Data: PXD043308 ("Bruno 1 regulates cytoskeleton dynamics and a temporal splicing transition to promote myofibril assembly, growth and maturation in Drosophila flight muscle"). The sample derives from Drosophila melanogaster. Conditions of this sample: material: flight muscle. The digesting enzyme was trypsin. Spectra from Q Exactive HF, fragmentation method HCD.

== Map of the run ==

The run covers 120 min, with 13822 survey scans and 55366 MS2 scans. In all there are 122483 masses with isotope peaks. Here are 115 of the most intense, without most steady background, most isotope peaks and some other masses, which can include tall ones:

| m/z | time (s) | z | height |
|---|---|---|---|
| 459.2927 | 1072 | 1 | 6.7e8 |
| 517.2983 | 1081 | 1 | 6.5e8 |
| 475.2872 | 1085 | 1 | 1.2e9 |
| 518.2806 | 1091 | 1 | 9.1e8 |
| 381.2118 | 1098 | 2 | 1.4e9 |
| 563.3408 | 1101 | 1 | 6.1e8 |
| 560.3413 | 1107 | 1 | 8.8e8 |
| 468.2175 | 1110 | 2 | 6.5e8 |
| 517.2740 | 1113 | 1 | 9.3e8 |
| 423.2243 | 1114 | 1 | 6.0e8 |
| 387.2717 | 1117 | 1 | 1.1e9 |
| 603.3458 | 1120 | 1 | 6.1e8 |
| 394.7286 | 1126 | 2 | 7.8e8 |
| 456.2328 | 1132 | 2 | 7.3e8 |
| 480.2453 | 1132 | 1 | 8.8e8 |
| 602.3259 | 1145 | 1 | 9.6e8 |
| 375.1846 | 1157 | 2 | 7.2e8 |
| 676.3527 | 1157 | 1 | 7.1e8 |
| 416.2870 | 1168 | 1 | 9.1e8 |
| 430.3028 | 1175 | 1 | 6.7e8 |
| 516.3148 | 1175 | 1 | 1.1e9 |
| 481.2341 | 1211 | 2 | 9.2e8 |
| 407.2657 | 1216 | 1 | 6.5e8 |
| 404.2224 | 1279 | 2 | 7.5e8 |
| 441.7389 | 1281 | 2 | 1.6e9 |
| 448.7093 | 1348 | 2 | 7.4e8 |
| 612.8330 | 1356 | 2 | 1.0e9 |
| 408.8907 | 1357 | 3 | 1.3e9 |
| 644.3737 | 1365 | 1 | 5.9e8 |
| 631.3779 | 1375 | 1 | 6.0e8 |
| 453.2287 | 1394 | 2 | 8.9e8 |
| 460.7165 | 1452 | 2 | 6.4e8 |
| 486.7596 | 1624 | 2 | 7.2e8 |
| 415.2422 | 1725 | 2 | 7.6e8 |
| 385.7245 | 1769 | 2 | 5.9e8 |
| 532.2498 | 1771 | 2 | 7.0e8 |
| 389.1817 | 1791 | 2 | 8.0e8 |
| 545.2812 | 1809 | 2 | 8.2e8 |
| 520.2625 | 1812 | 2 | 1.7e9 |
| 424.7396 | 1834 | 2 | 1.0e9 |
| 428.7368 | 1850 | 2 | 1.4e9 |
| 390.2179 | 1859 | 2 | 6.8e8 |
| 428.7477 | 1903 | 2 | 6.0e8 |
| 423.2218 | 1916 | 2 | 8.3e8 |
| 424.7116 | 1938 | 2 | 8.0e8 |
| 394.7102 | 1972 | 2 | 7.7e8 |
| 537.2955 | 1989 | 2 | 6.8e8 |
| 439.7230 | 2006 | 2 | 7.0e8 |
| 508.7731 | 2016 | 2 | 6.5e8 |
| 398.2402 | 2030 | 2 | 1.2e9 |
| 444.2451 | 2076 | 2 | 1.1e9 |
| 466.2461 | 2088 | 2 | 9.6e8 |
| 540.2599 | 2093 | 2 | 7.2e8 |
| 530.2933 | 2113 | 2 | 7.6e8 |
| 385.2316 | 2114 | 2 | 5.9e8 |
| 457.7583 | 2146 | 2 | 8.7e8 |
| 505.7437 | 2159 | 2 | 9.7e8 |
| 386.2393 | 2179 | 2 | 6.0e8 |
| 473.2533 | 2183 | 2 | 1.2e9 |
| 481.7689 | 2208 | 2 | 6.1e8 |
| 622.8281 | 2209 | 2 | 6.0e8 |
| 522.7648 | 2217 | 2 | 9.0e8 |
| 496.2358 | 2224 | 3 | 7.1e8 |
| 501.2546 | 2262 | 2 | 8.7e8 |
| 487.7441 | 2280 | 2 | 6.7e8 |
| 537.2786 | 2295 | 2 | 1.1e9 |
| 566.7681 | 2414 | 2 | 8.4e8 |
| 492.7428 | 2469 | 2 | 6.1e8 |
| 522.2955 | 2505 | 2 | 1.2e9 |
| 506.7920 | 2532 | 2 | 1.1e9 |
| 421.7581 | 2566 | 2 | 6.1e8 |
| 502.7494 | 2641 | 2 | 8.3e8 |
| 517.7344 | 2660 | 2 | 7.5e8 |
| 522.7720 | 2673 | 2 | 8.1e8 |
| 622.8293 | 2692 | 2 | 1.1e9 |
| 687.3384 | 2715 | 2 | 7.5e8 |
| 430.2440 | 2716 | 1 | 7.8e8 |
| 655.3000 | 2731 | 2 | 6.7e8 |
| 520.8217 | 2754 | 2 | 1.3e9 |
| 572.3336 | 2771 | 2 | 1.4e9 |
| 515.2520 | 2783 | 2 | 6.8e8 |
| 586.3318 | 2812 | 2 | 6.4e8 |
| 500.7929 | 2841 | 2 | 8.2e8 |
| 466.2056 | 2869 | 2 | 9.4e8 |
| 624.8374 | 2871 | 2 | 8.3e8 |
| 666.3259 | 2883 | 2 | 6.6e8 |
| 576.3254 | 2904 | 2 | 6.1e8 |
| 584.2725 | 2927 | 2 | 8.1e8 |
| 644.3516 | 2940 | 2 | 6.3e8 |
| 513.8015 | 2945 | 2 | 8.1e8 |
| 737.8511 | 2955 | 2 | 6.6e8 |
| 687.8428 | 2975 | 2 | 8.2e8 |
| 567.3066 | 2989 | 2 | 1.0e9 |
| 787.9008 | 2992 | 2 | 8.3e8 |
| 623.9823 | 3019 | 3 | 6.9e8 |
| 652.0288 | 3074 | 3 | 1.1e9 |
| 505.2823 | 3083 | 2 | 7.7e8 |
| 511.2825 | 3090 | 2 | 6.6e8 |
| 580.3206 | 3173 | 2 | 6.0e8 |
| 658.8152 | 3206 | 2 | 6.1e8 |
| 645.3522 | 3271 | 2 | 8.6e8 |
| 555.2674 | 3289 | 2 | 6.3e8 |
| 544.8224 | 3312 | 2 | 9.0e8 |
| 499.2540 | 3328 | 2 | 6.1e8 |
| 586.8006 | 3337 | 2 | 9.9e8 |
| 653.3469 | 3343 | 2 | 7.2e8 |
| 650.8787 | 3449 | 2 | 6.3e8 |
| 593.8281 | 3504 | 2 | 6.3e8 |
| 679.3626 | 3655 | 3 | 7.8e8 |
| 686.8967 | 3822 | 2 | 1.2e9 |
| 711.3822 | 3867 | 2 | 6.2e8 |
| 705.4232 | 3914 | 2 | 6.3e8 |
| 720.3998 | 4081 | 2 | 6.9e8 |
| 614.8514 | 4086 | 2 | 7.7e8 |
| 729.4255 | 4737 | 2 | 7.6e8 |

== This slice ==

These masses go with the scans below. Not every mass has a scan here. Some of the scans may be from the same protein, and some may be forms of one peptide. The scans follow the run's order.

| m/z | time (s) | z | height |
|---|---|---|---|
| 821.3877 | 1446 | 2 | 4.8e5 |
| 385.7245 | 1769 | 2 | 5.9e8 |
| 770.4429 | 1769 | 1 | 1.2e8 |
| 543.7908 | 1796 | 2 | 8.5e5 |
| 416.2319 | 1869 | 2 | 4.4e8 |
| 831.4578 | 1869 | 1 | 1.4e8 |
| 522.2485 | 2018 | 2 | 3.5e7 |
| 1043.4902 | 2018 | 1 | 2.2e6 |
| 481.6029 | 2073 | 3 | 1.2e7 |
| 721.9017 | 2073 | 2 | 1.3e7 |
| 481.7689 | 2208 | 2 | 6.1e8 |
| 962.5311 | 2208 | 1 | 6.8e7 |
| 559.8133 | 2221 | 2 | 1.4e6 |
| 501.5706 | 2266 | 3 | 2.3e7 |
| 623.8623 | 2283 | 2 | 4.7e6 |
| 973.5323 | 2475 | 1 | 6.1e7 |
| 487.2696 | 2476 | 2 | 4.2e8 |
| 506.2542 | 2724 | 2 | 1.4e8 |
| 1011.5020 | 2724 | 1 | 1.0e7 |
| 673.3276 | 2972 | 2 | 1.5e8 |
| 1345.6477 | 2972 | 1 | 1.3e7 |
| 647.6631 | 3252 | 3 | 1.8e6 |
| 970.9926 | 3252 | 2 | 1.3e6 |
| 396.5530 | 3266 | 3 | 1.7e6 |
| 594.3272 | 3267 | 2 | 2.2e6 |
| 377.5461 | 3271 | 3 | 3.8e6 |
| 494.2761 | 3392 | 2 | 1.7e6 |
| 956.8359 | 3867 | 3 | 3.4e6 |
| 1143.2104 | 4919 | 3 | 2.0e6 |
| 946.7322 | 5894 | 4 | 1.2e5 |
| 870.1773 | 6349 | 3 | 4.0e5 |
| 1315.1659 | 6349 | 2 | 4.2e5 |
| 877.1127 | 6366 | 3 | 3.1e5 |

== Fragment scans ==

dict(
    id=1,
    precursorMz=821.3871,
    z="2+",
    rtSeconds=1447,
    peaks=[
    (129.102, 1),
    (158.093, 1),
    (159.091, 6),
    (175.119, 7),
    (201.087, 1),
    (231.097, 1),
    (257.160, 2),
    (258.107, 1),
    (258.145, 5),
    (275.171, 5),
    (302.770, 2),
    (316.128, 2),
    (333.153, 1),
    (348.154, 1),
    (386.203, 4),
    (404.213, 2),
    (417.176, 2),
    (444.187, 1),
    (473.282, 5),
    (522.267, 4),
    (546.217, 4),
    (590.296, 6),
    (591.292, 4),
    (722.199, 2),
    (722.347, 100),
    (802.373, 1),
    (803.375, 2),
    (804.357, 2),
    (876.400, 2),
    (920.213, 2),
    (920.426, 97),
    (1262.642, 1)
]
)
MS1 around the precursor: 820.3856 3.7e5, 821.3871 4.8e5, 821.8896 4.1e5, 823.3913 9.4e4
Identified fragments: no assignments
Putative peptide: unassigned

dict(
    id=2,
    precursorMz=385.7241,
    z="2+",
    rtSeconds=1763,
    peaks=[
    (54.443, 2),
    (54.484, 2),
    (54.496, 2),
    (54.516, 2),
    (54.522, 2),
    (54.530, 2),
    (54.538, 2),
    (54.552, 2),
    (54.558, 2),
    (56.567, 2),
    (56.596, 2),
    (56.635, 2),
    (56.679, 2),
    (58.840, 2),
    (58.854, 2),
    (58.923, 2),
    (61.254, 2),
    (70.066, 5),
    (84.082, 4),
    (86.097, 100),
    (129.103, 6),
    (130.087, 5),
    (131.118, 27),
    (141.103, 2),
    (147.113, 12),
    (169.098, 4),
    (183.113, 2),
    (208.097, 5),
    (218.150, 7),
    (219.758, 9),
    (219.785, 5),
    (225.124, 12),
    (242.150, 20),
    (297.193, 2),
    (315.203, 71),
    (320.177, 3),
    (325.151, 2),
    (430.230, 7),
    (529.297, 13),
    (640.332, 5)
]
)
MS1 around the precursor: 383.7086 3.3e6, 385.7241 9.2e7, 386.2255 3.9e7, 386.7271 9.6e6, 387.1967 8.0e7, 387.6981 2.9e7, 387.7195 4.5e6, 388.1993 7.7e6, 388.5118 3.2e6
Identified fragments: imm P (70.066), imm K-NH3 (84.082), imm L/I (86.097), y1-H2O (129.103), y1-NH3 (130.087), int. PA-CO (141.103), y1 (147.113), int. PA (169.098), y2 (218.150), b2-NH3 (225.124), b2 (242.150), y3-H2O (297.193), y3 (315.203), y6-H2O++ (320.177), y4 (430.230), y5 (529.297), y6-NH3 (640.332)
Putative peptide: LQVDPAK
ID confidence: 99%
Source protein: Phosphate carrier protein, mitochondrial (Mpcp1, Q7JUS9)

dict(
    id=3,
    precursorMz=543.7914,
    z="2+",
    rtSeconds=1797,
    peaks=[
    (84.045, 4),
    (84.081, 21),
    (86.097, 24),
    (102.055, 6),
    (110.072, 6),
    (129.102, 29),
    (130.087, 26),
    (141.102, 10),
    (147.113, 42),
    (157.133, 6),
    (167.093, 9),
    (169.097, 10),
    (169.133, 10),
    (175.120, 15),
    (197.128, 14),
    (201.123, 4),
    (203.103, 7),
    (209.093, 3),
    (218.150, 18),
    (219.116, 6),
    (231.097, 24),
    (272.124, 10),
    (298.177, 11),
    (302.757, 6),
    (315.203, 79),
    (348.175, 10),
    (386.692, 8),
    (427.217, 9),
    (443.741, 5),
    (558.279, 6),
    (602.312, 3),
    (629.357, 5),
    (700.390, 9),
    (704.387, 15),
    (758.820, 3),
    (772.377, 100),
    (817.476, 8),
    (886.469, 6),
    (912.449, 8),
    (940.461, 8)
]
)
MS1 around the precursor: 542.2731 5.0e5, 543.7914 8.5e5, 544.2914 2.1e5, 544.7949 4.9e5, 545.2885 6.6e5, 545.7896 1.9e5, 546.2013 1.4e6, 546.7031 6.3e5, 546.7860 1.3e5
Relative to scan 2, the neutral mass is about 316.13 Da heavier. The peaks in common include that scan's y1, y2 and y3. Moved by the same mass: that scan's b2 to 558.279 (b4 here).
Identified fragments: imm Q-NH3 (84.045), imm K-NH3 (84.081), imm L/I (86.097), y1-H2O (129.102), y1-NH3 (130.087), int. PA-CO (141.102), y1 (147.113), int. PA (169.097), y2-NH3 (201.123), y2 (218.150), y3-NH3 (298.177), y3 (315.203), b6++ (386.692), b4 (558.279), b6 (772.377), b8 (940.461)
Putative peptide: C[+57.0215]RLQVDPAK
ID confidence: 99%
Source protein: Phosphate carrier protein, mitochondrial (Mpcp1, Q7JUS9)

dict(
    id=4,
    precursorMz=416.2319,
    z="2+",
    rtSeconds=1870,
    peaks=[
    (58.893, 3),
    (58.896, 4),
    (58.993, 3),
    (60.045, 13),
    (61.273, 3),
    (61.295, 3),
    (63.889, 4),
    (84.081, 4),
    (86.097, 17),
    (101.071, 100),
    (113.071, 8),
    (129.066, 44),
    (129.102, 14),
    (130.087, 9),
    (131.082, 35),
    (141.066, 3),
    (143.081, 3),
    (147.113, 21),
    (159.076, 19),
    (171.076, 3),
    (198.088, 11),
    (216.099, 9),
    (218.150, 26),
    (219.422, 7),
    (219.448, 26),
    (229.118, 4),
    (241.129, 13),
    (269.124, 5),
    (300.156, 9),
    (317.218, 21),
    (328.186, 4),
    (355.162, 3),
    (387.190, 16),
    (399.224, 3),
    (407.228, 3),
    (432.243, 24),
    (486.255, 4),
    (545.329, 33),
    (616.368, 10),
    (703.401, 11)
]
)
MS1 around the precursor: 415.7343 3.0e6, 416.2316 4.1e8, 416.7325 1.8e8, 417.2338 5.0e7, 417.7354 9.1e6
Identified fragments: imm S (60.045), imm K-NH3 (84.081), imm L/I (86.097), a2 (101.071), b2 (129.066), y1-H2O (129.102), y1-NH3 (130.087), int. AS-CO (131.082), int. AS-H2O (141.066), y1 (147.113), int. AS (159.076), b3-H2O (198.088), b3 (216.099), y2 (218.150), int. LD (229.118), b4-H2O (269.124), int. ALD (300.156), y3 (317.218), int. LDV (328.186), int. SALD (387.190), int. ALDV (399.224), p-H2O++ (407.228), y4 (432.243), y5 (545.329), y6 (616.368), y7 (703.401)
Putative peptide: GASALDVAK
ID confidence: 99%
Source protein: Phosphate carrier protein, mitochondrial (Mpcp1, Q7JUS9)

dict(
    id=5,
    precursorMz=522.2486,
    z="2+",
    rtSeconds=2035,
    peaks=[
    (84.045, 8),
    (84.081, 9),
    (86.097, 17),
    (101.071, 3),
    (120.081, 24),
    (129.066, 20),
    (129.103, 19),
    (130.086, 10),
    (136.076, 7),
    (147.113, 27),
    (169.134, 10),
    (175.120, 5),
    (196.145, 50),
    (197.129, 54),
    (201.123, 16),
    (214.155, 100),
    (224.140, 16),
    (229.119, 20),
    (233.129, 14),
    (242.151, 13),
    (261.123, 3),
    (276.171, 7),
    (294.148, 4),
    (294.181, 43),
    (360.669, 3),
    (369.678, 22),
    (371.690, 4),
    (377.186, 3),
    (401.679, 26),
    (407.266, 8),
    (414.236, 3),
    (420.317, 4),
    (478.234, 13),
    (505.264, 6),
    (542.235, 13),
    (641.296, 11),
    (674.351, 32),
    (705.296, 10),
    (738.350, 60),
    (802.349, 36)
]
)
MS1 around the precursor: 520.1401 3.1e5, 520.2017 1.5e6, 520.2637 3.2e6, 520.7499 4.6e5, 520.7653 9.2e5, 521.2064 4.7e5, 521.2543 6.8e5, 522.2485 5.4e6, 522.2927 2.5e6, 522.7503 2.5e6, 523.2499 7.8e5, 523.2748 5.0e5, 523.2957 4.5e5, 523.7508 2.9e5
Identified fragments: imm Q-NH3 (84.045), imm K-NH3 (84.081), imm L/I (86.097), a1 (101.071), y1-H2O (129.103), y1-NH3 (130.086), imm Y (136.076), y1 (147.113), a2 (214.155), b2-H2O (224.140), b2 (242.151), y2 (294.148), y6-CH4SO++ (369.678), y3-CH4SO (377.186), y6++ (401.679), y4-CH4SO (478.234), y4 (542.235), y5-CH4SO (641.296), y5 (705.296), y6-CH4SO (738.350), y6 (802.349)
Putative peptide: QIPYTM[+15.9949]M[+15.9949]K
ID confidence: 99%
Source protein: Phosphate carrier protein, mitochondrial (Mpcp1, Q7JUS9)

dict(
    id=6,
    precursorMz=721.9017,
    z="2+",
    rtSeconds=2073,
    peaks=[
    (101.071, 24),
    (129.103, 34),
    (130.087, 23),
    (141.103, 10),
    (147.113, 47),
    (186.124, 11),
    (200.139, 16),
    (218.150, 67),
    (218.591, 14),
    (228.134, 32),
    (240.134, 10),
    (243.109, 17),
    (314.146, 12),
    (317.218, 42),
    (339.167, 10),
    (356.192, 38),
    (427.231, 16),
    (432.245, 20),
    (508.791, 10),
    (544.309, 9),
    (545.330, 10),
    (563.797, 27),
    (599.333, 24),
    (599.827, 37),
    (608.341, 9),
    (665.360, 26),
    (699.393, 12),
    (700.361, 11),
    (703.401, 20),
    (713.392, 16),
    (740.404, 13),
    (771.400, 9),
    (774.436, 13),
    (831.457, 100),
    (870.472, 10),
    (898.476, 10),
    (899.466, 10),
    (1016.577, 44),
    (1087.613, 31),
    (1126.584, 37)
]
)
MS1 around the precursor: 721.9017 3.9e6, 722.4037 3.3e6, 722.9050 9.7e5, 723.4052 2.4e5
Against scan 4, the neutral mass is about 611.34 Da heavier. The peaks in common include scan 4's y1, y2, y3, y4, y5 and y7. Moved by the same mass: scan 4's b2 to 740.404 (b7 here).
Identified fragments: imm Q (101.071), y1-H2O (129.103), y1-NH3 (130.087), y1 (147.113), a2 (200.139), y2 (218.150), b2 (228.134), int. NQ (243.109), int. NQA (314.146), y3 (317.218), b3-NH3 (339.167), b3 (356.192), b4 (427.231), y4 (432.245), y10++ (508.791), y11++ (544.309), y5 (545.330), b11++ (563.797), y12-NH3++ (599.827), y12++ (608.341), y13++ (665.360), y7 (703.401), p-NH3++ (713.392), b7 (740.404), y8 (774.436), y9 (831.457), b9 (898.476), y10 (1016.577), y11 (1087.613), b11 (1126.584)
Putative peptide: LNQAK[+57.0215]GASALDVAK
ID confidence: 90%
Source protein: Phosphate carrier protein, mitochondrial (Mpcp1, Q7JUS9)

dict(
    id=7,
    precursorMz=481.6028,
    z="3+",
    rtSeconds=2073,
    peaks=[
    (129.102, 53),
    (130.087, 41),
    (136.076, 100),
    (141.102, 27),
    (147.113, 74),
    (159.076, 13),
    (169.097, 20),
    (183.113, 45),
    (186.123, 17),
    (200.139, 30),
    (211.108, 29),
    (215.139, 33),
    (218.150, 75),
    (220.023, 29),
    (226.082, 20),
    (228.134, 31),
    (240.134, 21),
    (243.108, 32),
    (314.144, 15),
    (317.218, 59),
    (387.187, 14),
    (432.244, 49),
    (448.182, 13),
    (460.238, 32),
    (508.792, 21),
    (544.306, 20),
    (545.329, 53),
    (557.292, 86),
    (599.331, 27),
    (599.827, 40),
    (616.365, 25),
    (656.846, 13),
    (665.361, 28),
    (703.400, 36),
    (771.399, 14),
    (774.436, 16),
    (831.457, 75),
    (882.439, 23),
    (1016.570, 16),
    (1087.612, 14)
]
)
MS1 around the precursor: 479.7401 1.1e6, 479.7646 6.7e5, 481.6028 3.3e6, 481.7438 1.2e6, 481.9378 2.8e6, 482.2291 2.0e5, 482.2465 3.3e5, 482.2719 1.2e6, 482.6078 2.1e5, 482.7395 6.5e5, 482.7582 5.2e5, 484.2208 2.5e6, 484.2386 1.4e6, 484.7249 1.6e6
The same neutral mass as scan 6, at another charge and at about the same time. The peaks in common include scan 6's y7, y8, y9, y10, y10++, y11, y11++ and y13++.
Identified fragments: y1-H2O (129.102), y1-NH3 (130.087), y1 (147.113), int. AS (159.076), a2 (200.139), b2-NH3 (211.108), y2 (218.150), b2 (228.134), int. NQ (243.108), int. NQA (314.144), y3 (317.218), int. SALD (387.187), y4 (432.244), y10++ (508.792), y11++ (544.306), y5 (545.329), y12-NH3++ (599.827), y6 (616.365), y13-NH3++ (656.846), y13++ (665.361), y7 (703.400), y8 (774.436), y9 (831.457), y10 (1016.570), y11 (1087.612)
Putative peptide: LNQAK[+57.0215]GASALDVAK
ID confidence: 90%
Source protein: Phosphate carrier protein, mitochondrial (Mpcp1, Q7JUS9)

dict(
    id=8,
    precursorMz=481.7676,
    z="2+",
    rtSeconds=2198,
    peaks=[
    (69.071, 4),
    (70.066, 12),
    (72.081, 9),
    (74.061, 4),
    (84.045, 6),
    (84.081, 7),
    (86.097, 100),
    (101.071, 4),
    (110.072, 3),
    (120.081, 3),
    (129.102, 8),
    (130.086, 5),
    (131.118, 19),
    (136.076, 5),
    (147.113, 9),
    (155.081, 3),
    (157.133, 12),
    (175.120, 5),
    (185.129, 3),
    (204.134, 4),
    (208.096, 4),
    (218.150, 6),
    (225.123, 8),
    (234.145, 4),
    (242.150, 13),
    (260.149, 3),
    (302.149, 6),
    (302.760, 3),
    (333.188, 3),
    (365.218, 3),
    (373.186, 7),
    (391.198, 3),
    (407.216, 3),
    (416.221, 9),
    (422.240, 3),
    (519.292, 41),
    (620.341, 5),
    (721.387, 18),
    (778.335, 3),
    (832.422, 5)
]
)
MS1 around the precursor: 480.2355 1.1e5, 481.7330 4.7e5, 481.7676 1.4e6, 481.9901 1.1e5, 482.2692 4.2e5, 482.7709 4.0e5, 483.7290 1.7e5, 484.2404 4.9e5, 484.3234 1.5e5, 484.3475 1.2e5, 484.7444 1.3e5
Identified fragments: imm P (70.066), imm T (74.061), imm Q-NH3 (84.045), imm K-NH3 (84.081), imm L/I (86.097), imm Q (101.071), imm F (120.081), y1-H2O (129.102), y1-NH3 (130.086), y1 (147.113), int. PG (155.081), y2 (218.150), b2-NH3 (225.123), b2 (242.150), y5++ (260.149), int. PGF (302.149), y3 (365.218), int. PGFA (373.186), y8-H2O++ (416.221), y4 (422.240), y5 (519.292), y6 (620.341), y7 (721.387), y8-NH3 (832.422)
Putative peptide: IQTTPGFAK
ID confidence: 99%
Source protein: Phosphate carrier protein, mitochondrial (Mpcp1, Q7JUS9)

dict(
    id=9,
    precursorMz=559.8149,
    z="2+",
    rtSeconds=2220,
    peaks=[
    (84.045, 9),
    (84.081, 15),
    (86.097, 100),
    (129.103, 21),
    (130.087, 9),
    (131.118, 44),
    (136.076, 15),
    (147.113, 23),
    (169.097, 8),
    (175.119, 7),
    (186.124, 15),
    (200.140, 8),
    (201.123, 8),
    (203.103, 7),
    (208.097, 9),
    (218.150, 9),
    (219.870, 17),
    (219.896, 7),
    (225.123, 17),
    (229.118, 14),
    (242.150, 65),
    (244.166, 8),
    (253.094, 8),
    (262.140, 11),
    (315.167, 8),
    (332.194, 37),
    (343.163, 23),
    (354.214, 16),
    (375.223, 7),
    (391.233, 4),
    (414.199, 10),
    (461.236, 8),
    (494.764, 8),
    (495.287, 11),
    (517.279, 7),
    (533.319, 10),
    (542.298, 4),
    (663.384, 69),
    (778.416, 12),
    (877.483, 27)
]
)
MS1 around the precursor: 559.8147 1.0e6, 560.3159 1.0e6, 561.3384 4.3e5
Compared with scan 2, the neutral mass is about 348.18 Da heavier. Shared peaks include that scan's b2 and y1. Shifted by that mass: that scan's y3 to 663.384 (y5 here), y4 to 778.416 (y6 here), y5 to 877.483 (y7 here).
Identified fragments: imm Q-NH3 (84.045), imm K-NH3 (84.081), imm L/I (86.097), y1-H2O (129.103), y1-NH3 (130.087), imm Y (136.076), y1 (147.113), int. PA (169.097), b2-NH3 (225.123), b2 (242.150), y5++ (332.194), int. QVD (343.163), int. PAK[+57.0215] (354.214), y8-NH3++ (494.764), y3 (495.287), int. PAK[+57.0215]Y (517.279), y5 (663.384), y6 (778.416), y7 (877.483)
Putative peptide: LQVDPAK[+57.0215]YK
ID confidence: 70%
Source protein: Phosphate carrier protein, mitochondrial (Mpcp1, Q7JUS9), if the peptide is right

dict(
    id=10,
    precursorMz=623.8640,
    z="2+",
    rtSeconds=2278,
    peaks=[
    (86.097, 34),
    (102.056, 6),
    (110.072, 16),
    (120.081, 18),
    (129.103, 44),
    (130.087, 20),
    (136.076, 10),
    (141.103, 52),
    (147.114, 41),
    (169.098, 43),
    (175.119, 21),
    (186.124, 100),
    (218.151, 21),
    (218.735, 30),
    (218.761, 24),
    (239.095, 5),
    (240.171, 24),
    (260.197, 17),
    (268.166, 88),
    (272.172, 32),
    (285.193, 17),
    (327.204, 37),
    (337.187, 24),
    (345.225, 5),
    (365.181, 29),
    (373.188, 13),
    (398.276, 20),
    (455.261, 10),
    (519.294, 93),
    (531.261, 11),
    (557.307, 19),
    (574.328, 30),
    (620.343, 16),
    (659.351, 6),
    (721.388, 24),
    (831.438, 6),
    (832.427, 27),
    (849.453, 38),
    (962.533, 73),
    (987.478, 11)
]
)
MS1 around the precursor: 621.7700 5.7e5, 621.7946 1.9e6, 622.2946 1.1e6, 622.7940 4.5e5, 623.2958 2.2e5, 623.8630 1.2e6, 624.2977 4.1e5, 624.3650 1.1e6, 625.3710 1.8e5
Relative to scan 8, this peptide measures about 284.19 Da heavier. Shared peaks include that scan's y1, y2, y5, y6 and y7.
Identified fragments: imm L/I (86.097), imm F (120.081), y1-H2O (129.103), y1-NH3 (130.087), y1 (147.114), y2 (218.151), b2-NH3 (268.166), b2 (285.193), int. PGFA (373.188), b3 (398.276), y5 (519.294), y10++ (574.328), y6 (620.343), y7 (721.388), y8-H2O (831.438), y8-NH3 (832.427), y8 (849.453), y9 (962.533)
Putative peptide: VK[+57.0215]IQTTPGFAK
ID confidence: 75%
Source protein: Phosphate carrier protein, mitochondrial (Mpcp1, Q7JUS9), if the peptide is right

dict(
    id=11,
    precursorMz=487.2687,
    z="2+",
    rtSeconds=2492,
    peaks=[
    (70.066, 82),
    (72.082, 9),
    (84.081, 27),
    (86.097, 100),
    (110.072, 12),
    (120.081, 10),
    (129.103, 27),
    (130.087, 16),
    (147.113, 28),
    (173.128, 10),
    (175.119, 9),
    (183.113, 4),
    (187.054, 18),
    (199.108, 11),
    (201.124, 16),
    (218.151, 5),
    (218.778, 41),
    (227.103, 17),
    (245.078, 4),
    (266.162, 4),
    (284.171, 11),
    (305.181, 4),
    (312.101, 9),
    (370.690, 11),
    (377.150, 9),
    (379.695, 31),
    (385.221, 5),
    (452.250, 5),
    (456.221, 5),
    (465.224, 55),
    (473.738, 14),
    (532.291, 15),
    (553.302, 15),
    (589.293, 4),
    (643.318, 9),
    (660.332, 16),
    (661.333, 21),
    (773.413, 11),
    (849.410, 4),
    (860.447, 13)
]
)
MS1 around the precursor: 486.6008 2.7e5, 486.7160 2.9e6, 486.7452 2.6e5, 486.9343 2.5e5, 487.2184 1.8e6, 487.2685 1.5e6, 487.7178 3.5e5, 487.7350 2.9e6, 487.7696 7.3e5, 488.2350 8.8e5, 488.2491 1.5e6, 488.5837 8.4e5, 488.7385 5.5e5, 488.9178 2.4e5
Identified fragments: imm V (72.082), imm L/I (86.097), a2 (173.128), y1 (175.119), b2-H2O (183.113), b2 (201.124), y5 (589.293), y6 (660.332), y7 (773.413), y8 (860.447)
Putative peptide: ISLAEEGVR
ID confidence: 99%
Source protein: Phosphate carrier protein, mitochondrial (Mpcp1, Q7JUS9)

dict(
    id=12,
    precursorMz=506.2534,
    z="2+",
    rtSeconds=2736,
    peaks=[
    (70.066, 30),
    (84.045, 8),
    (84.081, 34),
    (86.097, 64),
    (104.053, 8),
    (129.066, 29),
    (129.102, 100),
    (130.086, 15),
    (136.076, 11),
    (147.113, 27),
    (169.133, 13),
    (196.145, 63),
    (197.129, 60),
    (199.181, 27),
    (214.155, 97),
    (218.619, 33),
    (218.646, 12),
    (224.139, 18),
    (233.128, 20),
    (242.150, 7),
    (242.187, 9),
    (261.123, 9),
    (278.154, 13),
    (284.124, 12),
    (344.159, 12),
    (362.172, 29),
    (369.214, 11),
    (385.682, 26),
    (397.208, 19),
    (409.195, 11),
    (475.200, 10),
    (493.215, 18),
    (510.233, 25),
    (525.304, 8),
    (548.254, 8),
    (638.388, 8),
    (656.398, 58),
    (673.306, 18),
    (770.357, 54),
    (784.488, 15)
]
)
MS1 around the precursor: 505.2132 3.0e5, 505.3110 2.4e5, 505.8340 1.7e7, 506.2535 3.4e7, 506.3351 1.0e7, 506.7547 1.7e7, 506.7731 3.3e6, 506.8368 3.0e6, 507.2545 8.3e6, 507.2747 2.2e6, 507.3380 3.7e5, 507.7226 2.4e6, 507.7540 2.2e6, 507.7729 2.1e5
Against scan 5, the neutral mass is about 31.99 Da lighter. Shared peaks include that scan's b2 and y1. Shifted by that mass, divided by the ion's charge: that scan's y5 to 673.306, y6 to 770.357, y6++ to 385.682.
Identified fragments: imm P (70.066), imm Q-NH3 (84.045), imm K-NH3 (84.081), imm L/I (86.097), imm M (104.053), y1-H2O (129.102), y1-NH3 (130.086), imm Y (136.076), y1 (147.113), a2 (214.155), b2-H2O (224.139), int. PY-CO (233.128), b2 (242.150), int. PY (261.123), y2 (278.154), int. PYT-H2O (344.159), int. PYT (362.172), y6++ (385.682), y3 (409.195), y4-NH3 (493.215), y5 (673.306), y6 (770.357)
Putative peptide: QIPYTMMK
ID confidence: 99%
Source protein: Phosphate carrier protein, mitochondrial (Mpcp1, Q7JUS9)

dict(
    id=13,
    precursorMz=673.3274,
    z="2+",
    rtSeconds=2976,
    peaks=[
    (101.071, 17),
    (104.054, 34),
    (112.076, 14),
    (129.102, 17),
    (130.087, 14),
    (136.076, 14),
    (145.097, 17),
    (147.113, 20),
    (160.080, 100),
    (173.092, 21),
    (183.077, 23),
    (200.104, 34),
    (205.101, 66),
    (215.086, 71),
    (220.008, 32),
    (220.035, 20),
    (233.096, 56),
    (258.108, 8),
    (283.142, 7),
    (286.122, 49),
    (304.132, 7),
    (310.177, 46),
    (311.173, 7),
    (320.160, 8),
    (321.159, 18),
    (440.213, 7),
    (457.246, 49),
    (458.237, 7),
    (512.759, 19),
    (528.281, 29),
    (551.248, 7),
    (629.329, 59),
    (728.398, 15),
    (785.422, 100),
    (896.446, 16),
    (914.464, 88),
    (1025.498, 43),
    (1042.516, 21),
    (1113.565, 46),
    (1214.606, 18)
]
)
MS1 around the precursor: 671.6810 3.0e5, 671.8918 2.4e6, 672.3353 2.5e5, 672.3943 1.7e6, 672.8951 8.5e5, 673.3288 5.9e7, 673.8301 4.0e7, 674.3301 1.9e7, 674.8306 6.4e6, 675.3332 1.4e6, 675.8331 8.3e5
Identified fragments: imm Q (101.071), imm M (104.054), y1-H2O (129.102), y1-NH3 (130.087), imm Y (136.076), int. TA-CO (145.097), y1 (147.113), int. TA (173.092), int. AQ (200.104), a2 (205.101), b2-H2O (215.086), b2 (233.096), int. QE (258.108), b3-H2O (286.122), b3 (304.132), y2 (310.177), int. TAF (320.160), y3 (457.246), y9-H2O++ (512.759), y4 (528.281), y5 (629.329), y6 (728.398), y7 (785.422), y8-H2O (896.446), y8 (914.464), y9-NH3 (1025.498), y9 (1042.516), y10 (1113.565), y11 (1214.606)
Putative peptide: MTAQEGVTAFYK
ID confidence: 99%
Source protein: Phosphate carrier protein, mitochondrial (Mpcp1, Q7JUS9)

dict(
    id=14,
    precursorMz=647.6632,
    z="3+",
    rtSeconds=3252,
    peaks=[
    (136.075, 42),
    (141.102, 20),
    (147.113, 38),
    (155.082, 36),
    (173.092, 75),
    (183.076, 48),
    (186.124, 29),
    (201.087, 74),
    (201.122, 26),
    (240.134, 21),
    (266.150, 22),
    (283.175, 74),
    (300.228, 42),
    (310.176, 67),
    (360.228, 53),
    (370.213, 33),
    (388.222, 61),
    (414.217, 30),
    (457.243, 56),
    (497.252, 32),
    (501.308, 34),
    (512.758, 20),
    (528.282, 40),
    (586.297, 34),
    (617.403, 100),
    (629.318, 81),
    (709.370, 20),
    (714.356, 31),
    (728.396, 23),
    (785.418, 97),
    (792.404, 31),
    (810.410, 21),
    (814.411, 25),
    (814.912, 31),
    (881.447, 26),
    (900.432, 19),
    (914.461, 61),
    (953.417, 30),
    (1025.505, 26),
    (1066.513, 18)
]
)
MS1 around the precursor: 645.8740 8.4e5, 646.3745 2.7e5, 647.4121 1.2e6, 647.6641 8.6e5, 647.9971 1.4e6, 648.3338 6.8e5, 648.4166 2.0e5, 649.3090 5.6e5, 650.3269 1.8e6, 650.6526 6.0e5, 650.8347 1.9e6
Compared with scan 13, this peptide measures about 595.33 Da heavier. The peaks in common include that scan's y1, y2, y3, y4, y6, y7 and y8.
Identified fragments: imm Y (136.075), y1 (147.113), a2 (173.092), b2-H2O (183.076), b2 (201.087), int. VT (201.122), int. PK[+57.0215] (283.175), y2 (310.176), int. PK[+57.0215]M (414.217), y3 (457.243), y9-H2O++ (512.758), y4 (528.282), int. PK[+57.0215]MTA (586.297), b6-H2O (709.370), int. PK[+57.0215]MTAQ (714.356), y6 (728.396), y7 (785.418), b7-H2O (810.410), y14++ (814.411), y14++ M+1 (814.912), b8-H2O (881.447), y8 (914.461)
Putative peptide: EALPK[+57.0215]MTAQEGVTAFYK
ID confidence: 70%
Source protein: Phosphate carrier protein, mitochondrial (Mpcp1, Q7JUS9), if the peptide is right

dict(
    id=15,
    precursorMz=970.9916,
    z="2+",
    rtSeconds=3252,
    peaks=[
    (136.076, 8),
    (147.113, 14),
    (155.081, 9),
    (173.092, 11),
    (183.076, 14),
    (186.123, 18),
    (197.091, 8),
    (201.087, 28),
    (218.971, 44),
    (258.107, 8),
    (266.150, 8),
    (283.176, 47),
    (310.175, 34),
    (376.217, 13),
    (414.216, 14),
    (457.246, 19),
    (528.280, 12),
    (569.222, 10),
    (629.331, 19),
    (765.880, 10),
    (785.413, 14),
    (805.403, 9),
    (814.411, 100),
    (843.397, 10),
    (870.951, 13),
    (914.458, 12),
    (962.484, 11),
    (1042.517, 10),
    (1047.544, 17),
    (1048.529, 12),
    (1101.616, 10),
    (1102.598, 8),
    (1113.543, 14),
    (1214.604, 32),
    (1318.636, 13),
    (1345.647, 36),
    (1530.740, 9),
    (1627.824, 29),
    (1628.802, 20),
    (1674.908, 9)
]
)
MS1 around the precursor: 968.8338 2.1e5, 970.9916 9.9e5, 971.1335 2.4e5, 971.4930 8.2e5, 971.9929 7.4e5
Relative to scan 13, the neutral mass is about 595.33 Da heavier. The peaks in common include that scan's y3, y4, y5, y7, y8, y9, y10 and y11.
Identified fragments: imm Y (136.076), y1 (147.113), a2 (173.092), b2-H2O (183.076), b2 (201.087), int. QE (258.107), int. PK[+57.0215] (283.176), y2 (310.175), int. PK[+57.0215]M (414.216), y3 (457.246), y4 (528.280), y5 (629.331), y13++ (765.880), y7 (785.413), y14-H2O++ (805.403), y14++ (814.411), y15++ (870.951), y8 (914.458), p-NH3++ (962.484), y9 (1042.517), y10 (1113.543), y11 (1214.604), y12 (1345.647), y13 (1530.740), y14 (1627.824)
Putative peptide: EALPK[+57.0215]MTAQEGVTAFYK
ID confidence: 90%
Source protein: Phosphate carrier protein, mitochondrial (Mpcp1, Q7JUS9)

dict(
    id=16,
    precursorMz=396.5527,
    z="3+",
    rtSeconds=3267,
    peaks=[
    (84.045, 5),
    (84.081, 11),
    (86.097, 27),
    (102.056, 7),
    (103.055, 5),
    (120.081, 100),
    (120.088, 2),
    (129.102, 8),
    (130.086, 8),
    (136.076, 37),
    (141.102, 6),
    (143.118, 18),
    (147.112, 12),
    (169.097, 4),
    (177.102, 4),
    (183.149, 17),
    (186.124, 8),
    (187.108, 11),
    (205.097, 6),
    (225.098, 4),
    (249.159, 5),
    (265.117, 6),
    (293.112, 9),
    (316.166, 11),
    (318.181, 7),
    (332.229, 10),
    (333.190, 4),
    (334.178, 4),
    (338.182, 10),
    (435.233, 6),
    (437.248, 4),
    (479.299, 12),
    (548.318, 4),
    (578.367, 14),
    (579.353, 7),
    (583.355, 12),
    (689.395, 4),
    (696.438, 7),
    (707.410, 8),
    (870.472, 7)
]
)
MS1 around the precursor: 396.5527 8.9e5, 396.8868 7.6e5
Identified fragments: imm E-H2O (84.045), imm K-NH3 (84.081), imm L/I (86.097), imm E (102.056), imm F (120.081), y1-H2O (129.102), y1-NH3 (130.086), imm Y (136.076), y1 (147.112), a2 (177.102), b2 (205.097), int. YE-CO (265.117), int. YE (293.112), b3 (318.181), y2 (332.229), int. FK[+57.0215] (333.190), int. GLY (334.178), y3 (479.299), y4 (578.367), y5-H2O (689.395), y5 (707.410), y6 (870.472)
Putative peptide: FGLYEVFK[+57.0215]K
ID confidence: 90%
Source protein: Phosphate carrier protein, mitochondrial (Mpcp1, Q7JUS9)

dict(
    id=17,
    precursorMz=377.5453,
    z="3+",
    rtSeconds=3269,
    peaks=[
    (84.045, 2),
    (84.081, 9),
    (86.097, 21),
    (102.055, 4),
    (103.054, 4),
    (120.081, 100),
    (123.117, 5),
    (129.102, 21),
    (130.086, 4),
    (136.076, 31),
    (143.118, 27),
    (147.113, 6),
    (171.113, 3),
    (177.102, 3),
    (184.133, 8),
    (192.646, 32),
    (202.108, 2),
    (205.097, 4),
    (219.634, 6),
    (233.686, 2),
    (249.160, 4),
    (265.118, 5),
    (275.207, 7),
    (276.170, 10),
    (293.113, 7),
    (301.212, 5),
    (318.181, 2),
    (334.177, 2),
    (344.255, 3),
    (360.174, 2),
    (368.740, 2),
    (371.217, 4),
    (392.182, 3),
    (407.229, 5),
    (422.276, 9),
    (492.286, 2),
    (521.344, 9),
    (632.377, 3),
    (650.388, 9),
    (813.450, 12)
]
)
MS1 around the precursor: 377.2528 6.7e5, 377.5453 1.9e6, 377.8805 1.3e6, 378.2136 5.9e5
Compared with scan 16, this peptide measures about 57.02 Da lighter. Recurring here: scan 16's b2, b3 and y1. Shifted by that mass: scan 16's y2 to 275.207, y3 to 422.276, y4 to 521.344, y5 to 650.388, y6 to 813.450.
Identified fragments: imm E-H2O (84.045), imm K-NH3 (84.081), imm L/I (86.097), imm E (102.055), imm F (120.081), y1-H2O (129.102), y1-NH3 (130.086), imm Y (136.076), int. GL-CO (143.118), y1 (147.113), int. GL (171.113), a2 (177.102), b2 (205.097), int. YE-CO (265.118), y2 (275.207), int. FK (276.170), int. YE (293.113), b3 (318.181), int. GLY (334.177), int. YEV (392.182), y6++ (407.229), y3 (422.276), y8++ (492.286), y4 (521.344), y5-H2O (632.377), y5 (650.388), y6 (813.450)
Putative peptide: FGLYEVFKK
ID confidence: 99%
Source protein: Phosphate carrier protein, mitochondrial (Mpcp1, Q7JUS9)

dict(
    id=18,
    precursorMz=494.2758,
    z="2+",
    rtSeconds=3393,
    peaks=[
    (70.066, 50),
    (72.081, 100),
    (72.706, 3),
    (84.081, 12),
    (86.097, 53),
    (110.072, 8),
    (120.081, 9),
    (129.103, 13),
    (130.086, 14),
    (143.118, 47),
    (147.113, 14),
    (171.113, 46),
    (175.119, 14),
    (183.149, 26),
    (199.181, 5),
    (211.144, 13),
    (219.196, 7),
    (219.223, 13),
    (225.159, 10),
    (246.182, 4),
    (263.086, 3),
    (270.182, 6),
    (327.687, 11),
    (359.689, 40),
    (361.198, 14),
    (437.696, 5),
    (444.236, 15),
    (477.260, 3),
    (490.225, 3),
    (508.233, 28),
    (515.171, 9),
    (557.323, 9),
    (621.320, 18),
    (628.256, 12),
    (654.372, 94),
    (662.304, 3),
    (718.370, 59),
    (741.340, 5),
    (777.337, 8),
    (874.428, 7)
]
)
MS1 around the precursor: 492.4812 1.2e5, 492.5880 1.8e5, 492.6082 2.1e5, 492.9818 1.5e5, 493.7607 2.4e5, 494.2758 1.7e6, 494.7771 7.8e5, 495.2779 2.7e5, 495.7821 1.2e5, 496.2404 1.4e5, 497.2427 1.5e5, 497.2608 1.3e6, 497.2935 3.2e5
Identified fragments: imm P (70.066), imm V (72.081), imm L/I (86.097), a2 (143.118), b2 (171.113), y1 (175.119), int. PL-CO (183.149), int. PL (211.144), b3 (270.182), y5-CH4SO++ (327.687), y5++ (359.689), y3-CH4SO (444.236), y3-H2O (490.225), y3 (508.233), y4-CH4SO (557.323), y4 (621.320), y5-CH4SO (654.372), y5 (718.370)
Putative peptide: GLVPLWM[+15.9949]R
ID confidence: 99%
Source protein: Phosphate carrier protein, mitochondrial (Mpcp1, Q7JUS9)

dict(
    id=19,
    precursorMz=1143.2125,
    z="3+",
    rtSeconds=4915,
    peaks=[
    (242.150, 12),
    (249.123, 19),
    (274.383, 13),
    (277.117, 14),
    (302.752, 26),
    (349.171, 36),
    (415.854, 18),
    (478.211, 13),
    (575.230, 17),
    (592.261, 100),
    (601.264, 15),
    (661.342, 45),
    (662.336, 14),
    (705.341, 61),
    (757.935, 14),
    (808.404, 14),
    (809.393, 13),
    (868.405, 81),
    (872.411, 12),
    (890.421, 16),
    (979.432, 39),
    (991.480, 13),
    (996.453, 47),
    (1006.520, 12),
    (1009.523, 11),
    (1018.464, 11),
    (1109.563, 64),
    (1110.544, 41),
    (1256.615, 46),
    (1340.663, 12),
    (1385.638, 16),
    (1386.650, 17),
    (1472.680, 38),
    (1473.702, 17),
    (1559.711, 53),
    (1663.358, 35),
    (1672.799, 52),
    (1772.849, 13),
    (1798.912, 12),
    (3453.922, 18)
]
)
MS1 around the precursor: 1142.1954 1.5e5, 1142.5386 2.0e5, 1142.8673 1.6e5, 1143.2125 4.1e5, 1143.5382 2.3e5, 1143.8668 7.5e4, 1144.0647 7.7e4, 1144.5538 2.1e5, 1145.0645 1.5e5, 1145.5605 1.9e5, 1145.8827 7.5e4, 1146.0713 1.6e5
Identified fragments: int. LQ (242.150), b2 (249.123), int. FE (277.117), y3 (349.171), y4 (478.211), y5-NH3 (575.230), y5 (592.261), y6 (705.341), y7 (868.405), b9-H2O (890.421), y8-NH3 (979.432), b10-H2O (991.480), y8 (996.453), y9 (1109.563), y10 (1256.615), y11 (1385.638), y25-NH3++ (1386.650), y12 (1472.680), y13 (1559.711), y14 (1672.799)
Putative peptide: TFESTATGLTAAQC[+57.0215]SQVLSSEFLQYLNEDSK isolated at M+2
ID confidence: 90%
Source protein: Mitochondrial nucleoid factor 1 (Dmel\CG46459, A0A6H2EGA2)

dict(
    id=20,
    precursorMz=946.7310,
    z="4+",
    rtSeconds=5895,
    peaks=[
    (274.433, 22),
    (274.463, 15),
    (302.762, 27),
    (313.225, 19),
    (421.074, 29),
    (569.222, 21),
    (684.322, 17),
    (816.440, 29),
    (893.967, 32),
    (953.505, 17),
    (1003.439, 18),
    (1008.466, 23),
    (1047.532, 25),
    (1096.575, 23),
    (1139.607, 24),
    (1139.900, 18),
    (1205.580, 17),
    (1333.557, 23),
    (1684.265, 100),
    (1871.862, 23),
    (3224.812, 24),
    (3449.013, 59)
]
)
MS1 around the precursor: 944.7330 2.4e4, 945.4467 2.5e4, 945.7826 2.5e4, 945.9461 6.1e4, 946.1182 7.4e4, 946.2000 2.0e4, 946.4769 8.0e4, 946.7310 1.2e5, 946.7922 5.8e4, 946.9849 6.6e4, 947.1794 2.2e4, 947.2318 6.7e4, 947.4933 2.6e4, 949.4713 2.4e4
Identified fragments: y8 (816.440), y17++ (893.967), y9 (953.505), b9 (1003.439), y11 (1139.607)
Putative peptide: ADC[+57.0215]TKGEQLVVTFAAGYIAGVFC[+57.0215]AIVSHPADTVVSK isolated at M+2
ID confidence: 60%
Source protein: Phosphate carrier protein, mitochondrial (Mpcp1, Q7JUS9), if the peptide is right

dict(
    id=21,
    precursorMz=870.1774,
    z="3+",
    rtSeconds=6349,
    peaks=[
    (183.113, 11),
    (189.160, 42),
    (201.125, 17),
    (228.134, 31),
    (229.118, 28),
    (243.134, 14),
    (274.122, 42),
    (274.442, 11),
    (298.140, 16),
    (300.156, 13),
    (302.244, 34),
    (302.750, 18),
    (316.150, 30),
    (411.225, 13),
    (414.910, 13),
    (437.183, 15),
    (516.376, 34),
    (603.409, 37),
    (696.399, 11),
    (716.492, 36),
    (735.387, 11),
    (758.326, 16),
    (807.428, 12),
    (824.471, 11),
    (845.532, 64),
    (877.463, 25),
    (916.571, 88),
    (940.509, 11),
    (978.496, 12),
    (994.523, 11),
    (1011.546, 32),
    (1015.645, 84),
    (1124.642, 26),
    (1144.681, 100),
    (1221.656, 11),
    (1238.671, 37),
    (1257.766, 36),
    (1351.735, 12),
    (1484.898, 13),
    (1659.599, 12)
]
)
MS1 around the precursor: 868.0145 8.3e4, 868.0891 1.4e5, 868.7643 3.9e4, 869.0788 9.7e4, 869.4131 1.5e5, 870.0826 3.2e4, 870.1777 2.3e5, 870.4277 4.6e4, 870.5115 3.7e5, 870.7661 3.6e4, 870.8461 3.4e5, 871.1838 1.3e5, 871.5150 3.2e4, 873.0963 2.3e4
Identified fragments: no assignments
Putative peptide: no peptide assigned

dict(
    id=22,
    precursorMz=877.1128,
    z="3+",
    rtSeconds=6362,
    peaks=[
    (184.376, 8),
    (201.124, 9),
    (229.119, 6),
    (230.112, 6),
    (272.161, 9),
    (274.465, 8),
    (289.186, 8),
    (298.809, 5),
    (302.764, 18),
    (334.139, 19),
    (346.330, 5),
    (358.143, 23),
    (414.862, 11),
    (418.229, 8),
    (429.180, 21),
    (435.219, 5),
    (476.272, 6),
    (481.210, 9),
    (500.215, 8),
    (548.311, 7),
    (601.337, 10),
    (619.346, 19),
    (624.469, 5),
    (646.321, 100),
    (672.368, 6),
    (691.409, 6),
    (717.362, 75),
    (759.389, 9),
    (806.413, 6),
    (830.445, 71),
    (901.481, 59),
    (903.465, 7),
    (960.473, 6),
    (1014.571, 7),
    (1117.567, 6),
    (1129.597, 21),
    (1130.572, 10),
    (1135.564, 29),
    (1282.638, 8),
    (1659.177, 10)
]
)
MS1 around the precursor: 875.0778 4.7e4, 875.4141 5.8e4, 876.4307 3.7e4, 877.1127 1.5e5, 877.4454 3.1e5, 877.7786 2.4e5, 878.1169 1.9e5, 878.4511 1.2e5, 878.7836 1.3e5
Identified fragments: y2-NH3 (201.124), int. DI (229.119), int. AAS (230.112), b3 (272.161), y3 (289.186), int. FAD (334.139), int. PME (358.143), y4 (418.229), int. APME (429.180), b4 (435.219), int. FFAD (481.210), int. PMEAA (500.215), b5 (548.311), b6-H2O (601.337), b6 (619.346), y6 (646.321), b7-H2O (672.368), y7 (717.362), b8-H2O (759.389), y8 (830.445), y9 (901.481), y10 (1014.571), b12-H2O (1117.567), y11 (1129.597), b12 (1135.564), b13 (1282.638)
Putative peptide: TGLYLAASASAEFFADIALAPMEAAK
ID confidence: 99%
Source protein: Phosphate carrier protein, mitochondrial (Mpcp1, Q7JUS9)

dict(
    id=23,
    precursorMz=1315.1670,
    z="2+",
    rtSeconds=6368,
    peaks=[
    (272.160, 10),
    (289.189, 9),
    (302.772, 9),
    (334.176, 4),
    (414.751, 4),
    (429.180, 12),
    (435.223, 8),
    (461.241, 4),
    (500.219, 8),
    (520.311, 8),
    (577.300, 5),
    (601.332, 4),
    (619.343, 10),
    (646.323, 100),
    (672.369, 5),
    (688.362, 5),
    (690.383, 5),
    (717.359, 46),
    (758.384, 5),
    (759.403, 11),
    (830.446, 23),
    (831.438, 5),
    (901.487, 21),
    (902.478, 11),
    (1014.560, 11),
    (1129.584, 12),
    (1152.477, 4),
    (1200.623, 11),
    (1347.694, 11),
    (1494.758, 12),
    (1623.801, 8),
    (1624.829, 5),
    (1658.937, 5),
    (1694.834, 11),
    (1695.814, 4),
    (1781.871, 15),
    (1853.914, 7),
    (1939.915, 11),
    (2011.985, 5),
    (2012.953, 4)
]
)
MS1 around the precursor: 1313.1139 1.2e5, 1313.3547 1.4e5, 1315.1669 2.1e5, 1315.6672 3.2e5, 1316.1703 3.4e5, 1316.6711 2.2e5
Same neutral mass as scan 22, in a different charge state and at about the same time. The peaks in common include that scan's b6, y3, y6, y7, y8, y9, y10 and y11.
Identified fragments: b3 (272.160), y3 (289.189), int. GLY (334.176), int. APME (429.180), b4 (435.223), int. PMEAA (500.219), b6-H2O (601.332), b6 (619.343), y6 (646.323), b7-H2O (672.369), b7 (690.383), y7 (717.359), b8-H2O (759.403), y8 (830.446), y9 (901.487), y10 (1014.560), y11 (1129.584), y12 (1200.623), y13 (1347.694), y14 (1494.758), y15 (1623.801), y16 (1694.834), y17 (1781.871), y19 (1939.915)
Putative peptide: TGLYLAASASAEFFADIALAPMEAAK
ID confidence: 99%
Source protein: Phosphate carrier protein, mitochondrial (Mpcp1, Q7JUS9)

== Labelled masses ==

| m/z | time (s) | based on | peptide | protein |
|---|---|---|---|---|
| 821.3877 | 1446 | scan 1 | unknown | - |
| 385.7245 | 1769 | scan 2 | LQVDPAK | Mpcp1 |
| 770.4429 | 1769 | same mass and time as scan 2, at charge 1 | LQVDPAK | Mpcp1 |
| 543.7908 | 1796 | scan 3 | C[+57.0215]RLQVDPAK | Mpcp1 |
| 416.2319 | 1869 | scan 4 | GASALDVAK | Mpcp1 |
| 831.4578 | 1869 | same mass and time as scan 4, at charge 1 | GASALDVAK | Mpcp1 |
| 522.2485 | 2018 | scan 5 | QIPYTM[+15.9949]M[+15.9949]K | Mpcp1 |
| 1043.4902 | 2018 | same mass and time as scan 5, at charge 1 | QIPYTM[+15.9949]M[+15.9949]K | Mpcp1 |
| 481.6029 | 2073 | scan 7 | LNQAK[+57.0215]GASALDVAK | Mpcp1 |
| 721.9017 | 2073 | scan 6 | LNQAK[+57.0215]GASALDVAK | Mpcp1 |
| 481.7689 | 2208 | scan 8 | IQTTPGFAK | Mpcp1 |
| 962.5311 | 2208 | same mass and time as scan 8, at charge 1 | IQTTPGFAK | Mpcp1 |
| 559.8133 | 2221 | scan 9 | LQVDPAK[+57.0215]YK (uncertain) | Mpcp1, if the peptide is right |
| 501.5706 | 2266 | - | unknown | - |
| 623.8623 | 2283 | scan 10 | VK[+57.0215]IQTTPGFAK (uncertain) | Mpcp1, if the peptide is right |
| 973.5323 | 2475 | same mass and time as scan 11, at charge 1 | ISLAEEGVR | Mpcp1 |
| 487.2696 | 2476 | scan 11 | ISLAEEGVR | Mpcp1 |
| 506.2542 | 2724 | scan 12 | QIPYTMMK | Mpcp1 |
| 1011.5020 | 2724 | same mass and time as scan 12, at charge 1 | QIPYTMMK | Mpcp1 |
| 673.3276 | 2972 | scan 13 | MTAQEGVTAFYK | Mpcp1 |
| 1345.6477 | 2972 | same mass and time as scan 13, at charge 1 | MTAQEGVTAFYK | Mpcp1 |
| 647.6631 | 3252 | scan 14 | EALPK[+57.0215]MTAQEGVTAFYK (uncertain) | Mpcp1, if the peptide is right |
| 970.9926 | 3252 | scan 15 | EALPK[+57.0215]MTAQEGVTAFYK | Mpcp1 |
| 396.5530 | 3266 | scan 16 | FGLYEVFK[+57.0215]K | Mpcp1 |
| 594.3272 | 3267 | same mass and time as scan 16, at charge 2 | FGLYEVFK[+57.0215]K | Mpcp1 |
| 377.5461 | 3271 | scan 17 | FGLYEVFKK | Mpcp1 |
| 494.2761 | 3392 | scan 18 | GLVPLWM[+15.9949]R | Mpcp1 |
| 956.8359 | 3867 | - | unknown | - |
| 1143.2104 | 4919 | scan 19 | TFESTATGLTAAQC[+57.0215]SQVLSSEFLQYLNEDSK isolated at M+2 | Mitochondrial nucleoid factor 1 (A0A6H2EGA2) |
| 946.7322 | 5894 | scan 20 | ADC[+57.0215]TKGEQLVVTFAAGYIAGVFC[+57.0215]AIVSHPADTVVSK isolated at M+2 (uncertain) | Mpcp1, if the peptide is right |
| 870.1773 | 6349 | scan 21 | unknown | - |
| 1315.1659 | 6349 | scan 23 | TGLYLAASASAEFFADIALAPMEAAK | Mpcp1 |
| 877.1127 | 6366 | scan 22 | TGLYLAASASAEFFADIALAPMEAAK | Mpcp1 |

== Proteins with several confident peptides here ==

- Scans 2, 3, 4, 5, 6, 7, 8, 11, 12, 13, 15, 16, 17, 18, 22 and 23: 12 peptides of Phosphate carrier protein, mitochondrial (Mpcp1, Q7JUS9). These scans cover residues 101-109, 119-127, 148-156, 172-197, 200-208, 212-244 and 301-314 of its 374 residues. Scans 9, 10, 14 and 20 may belong here too.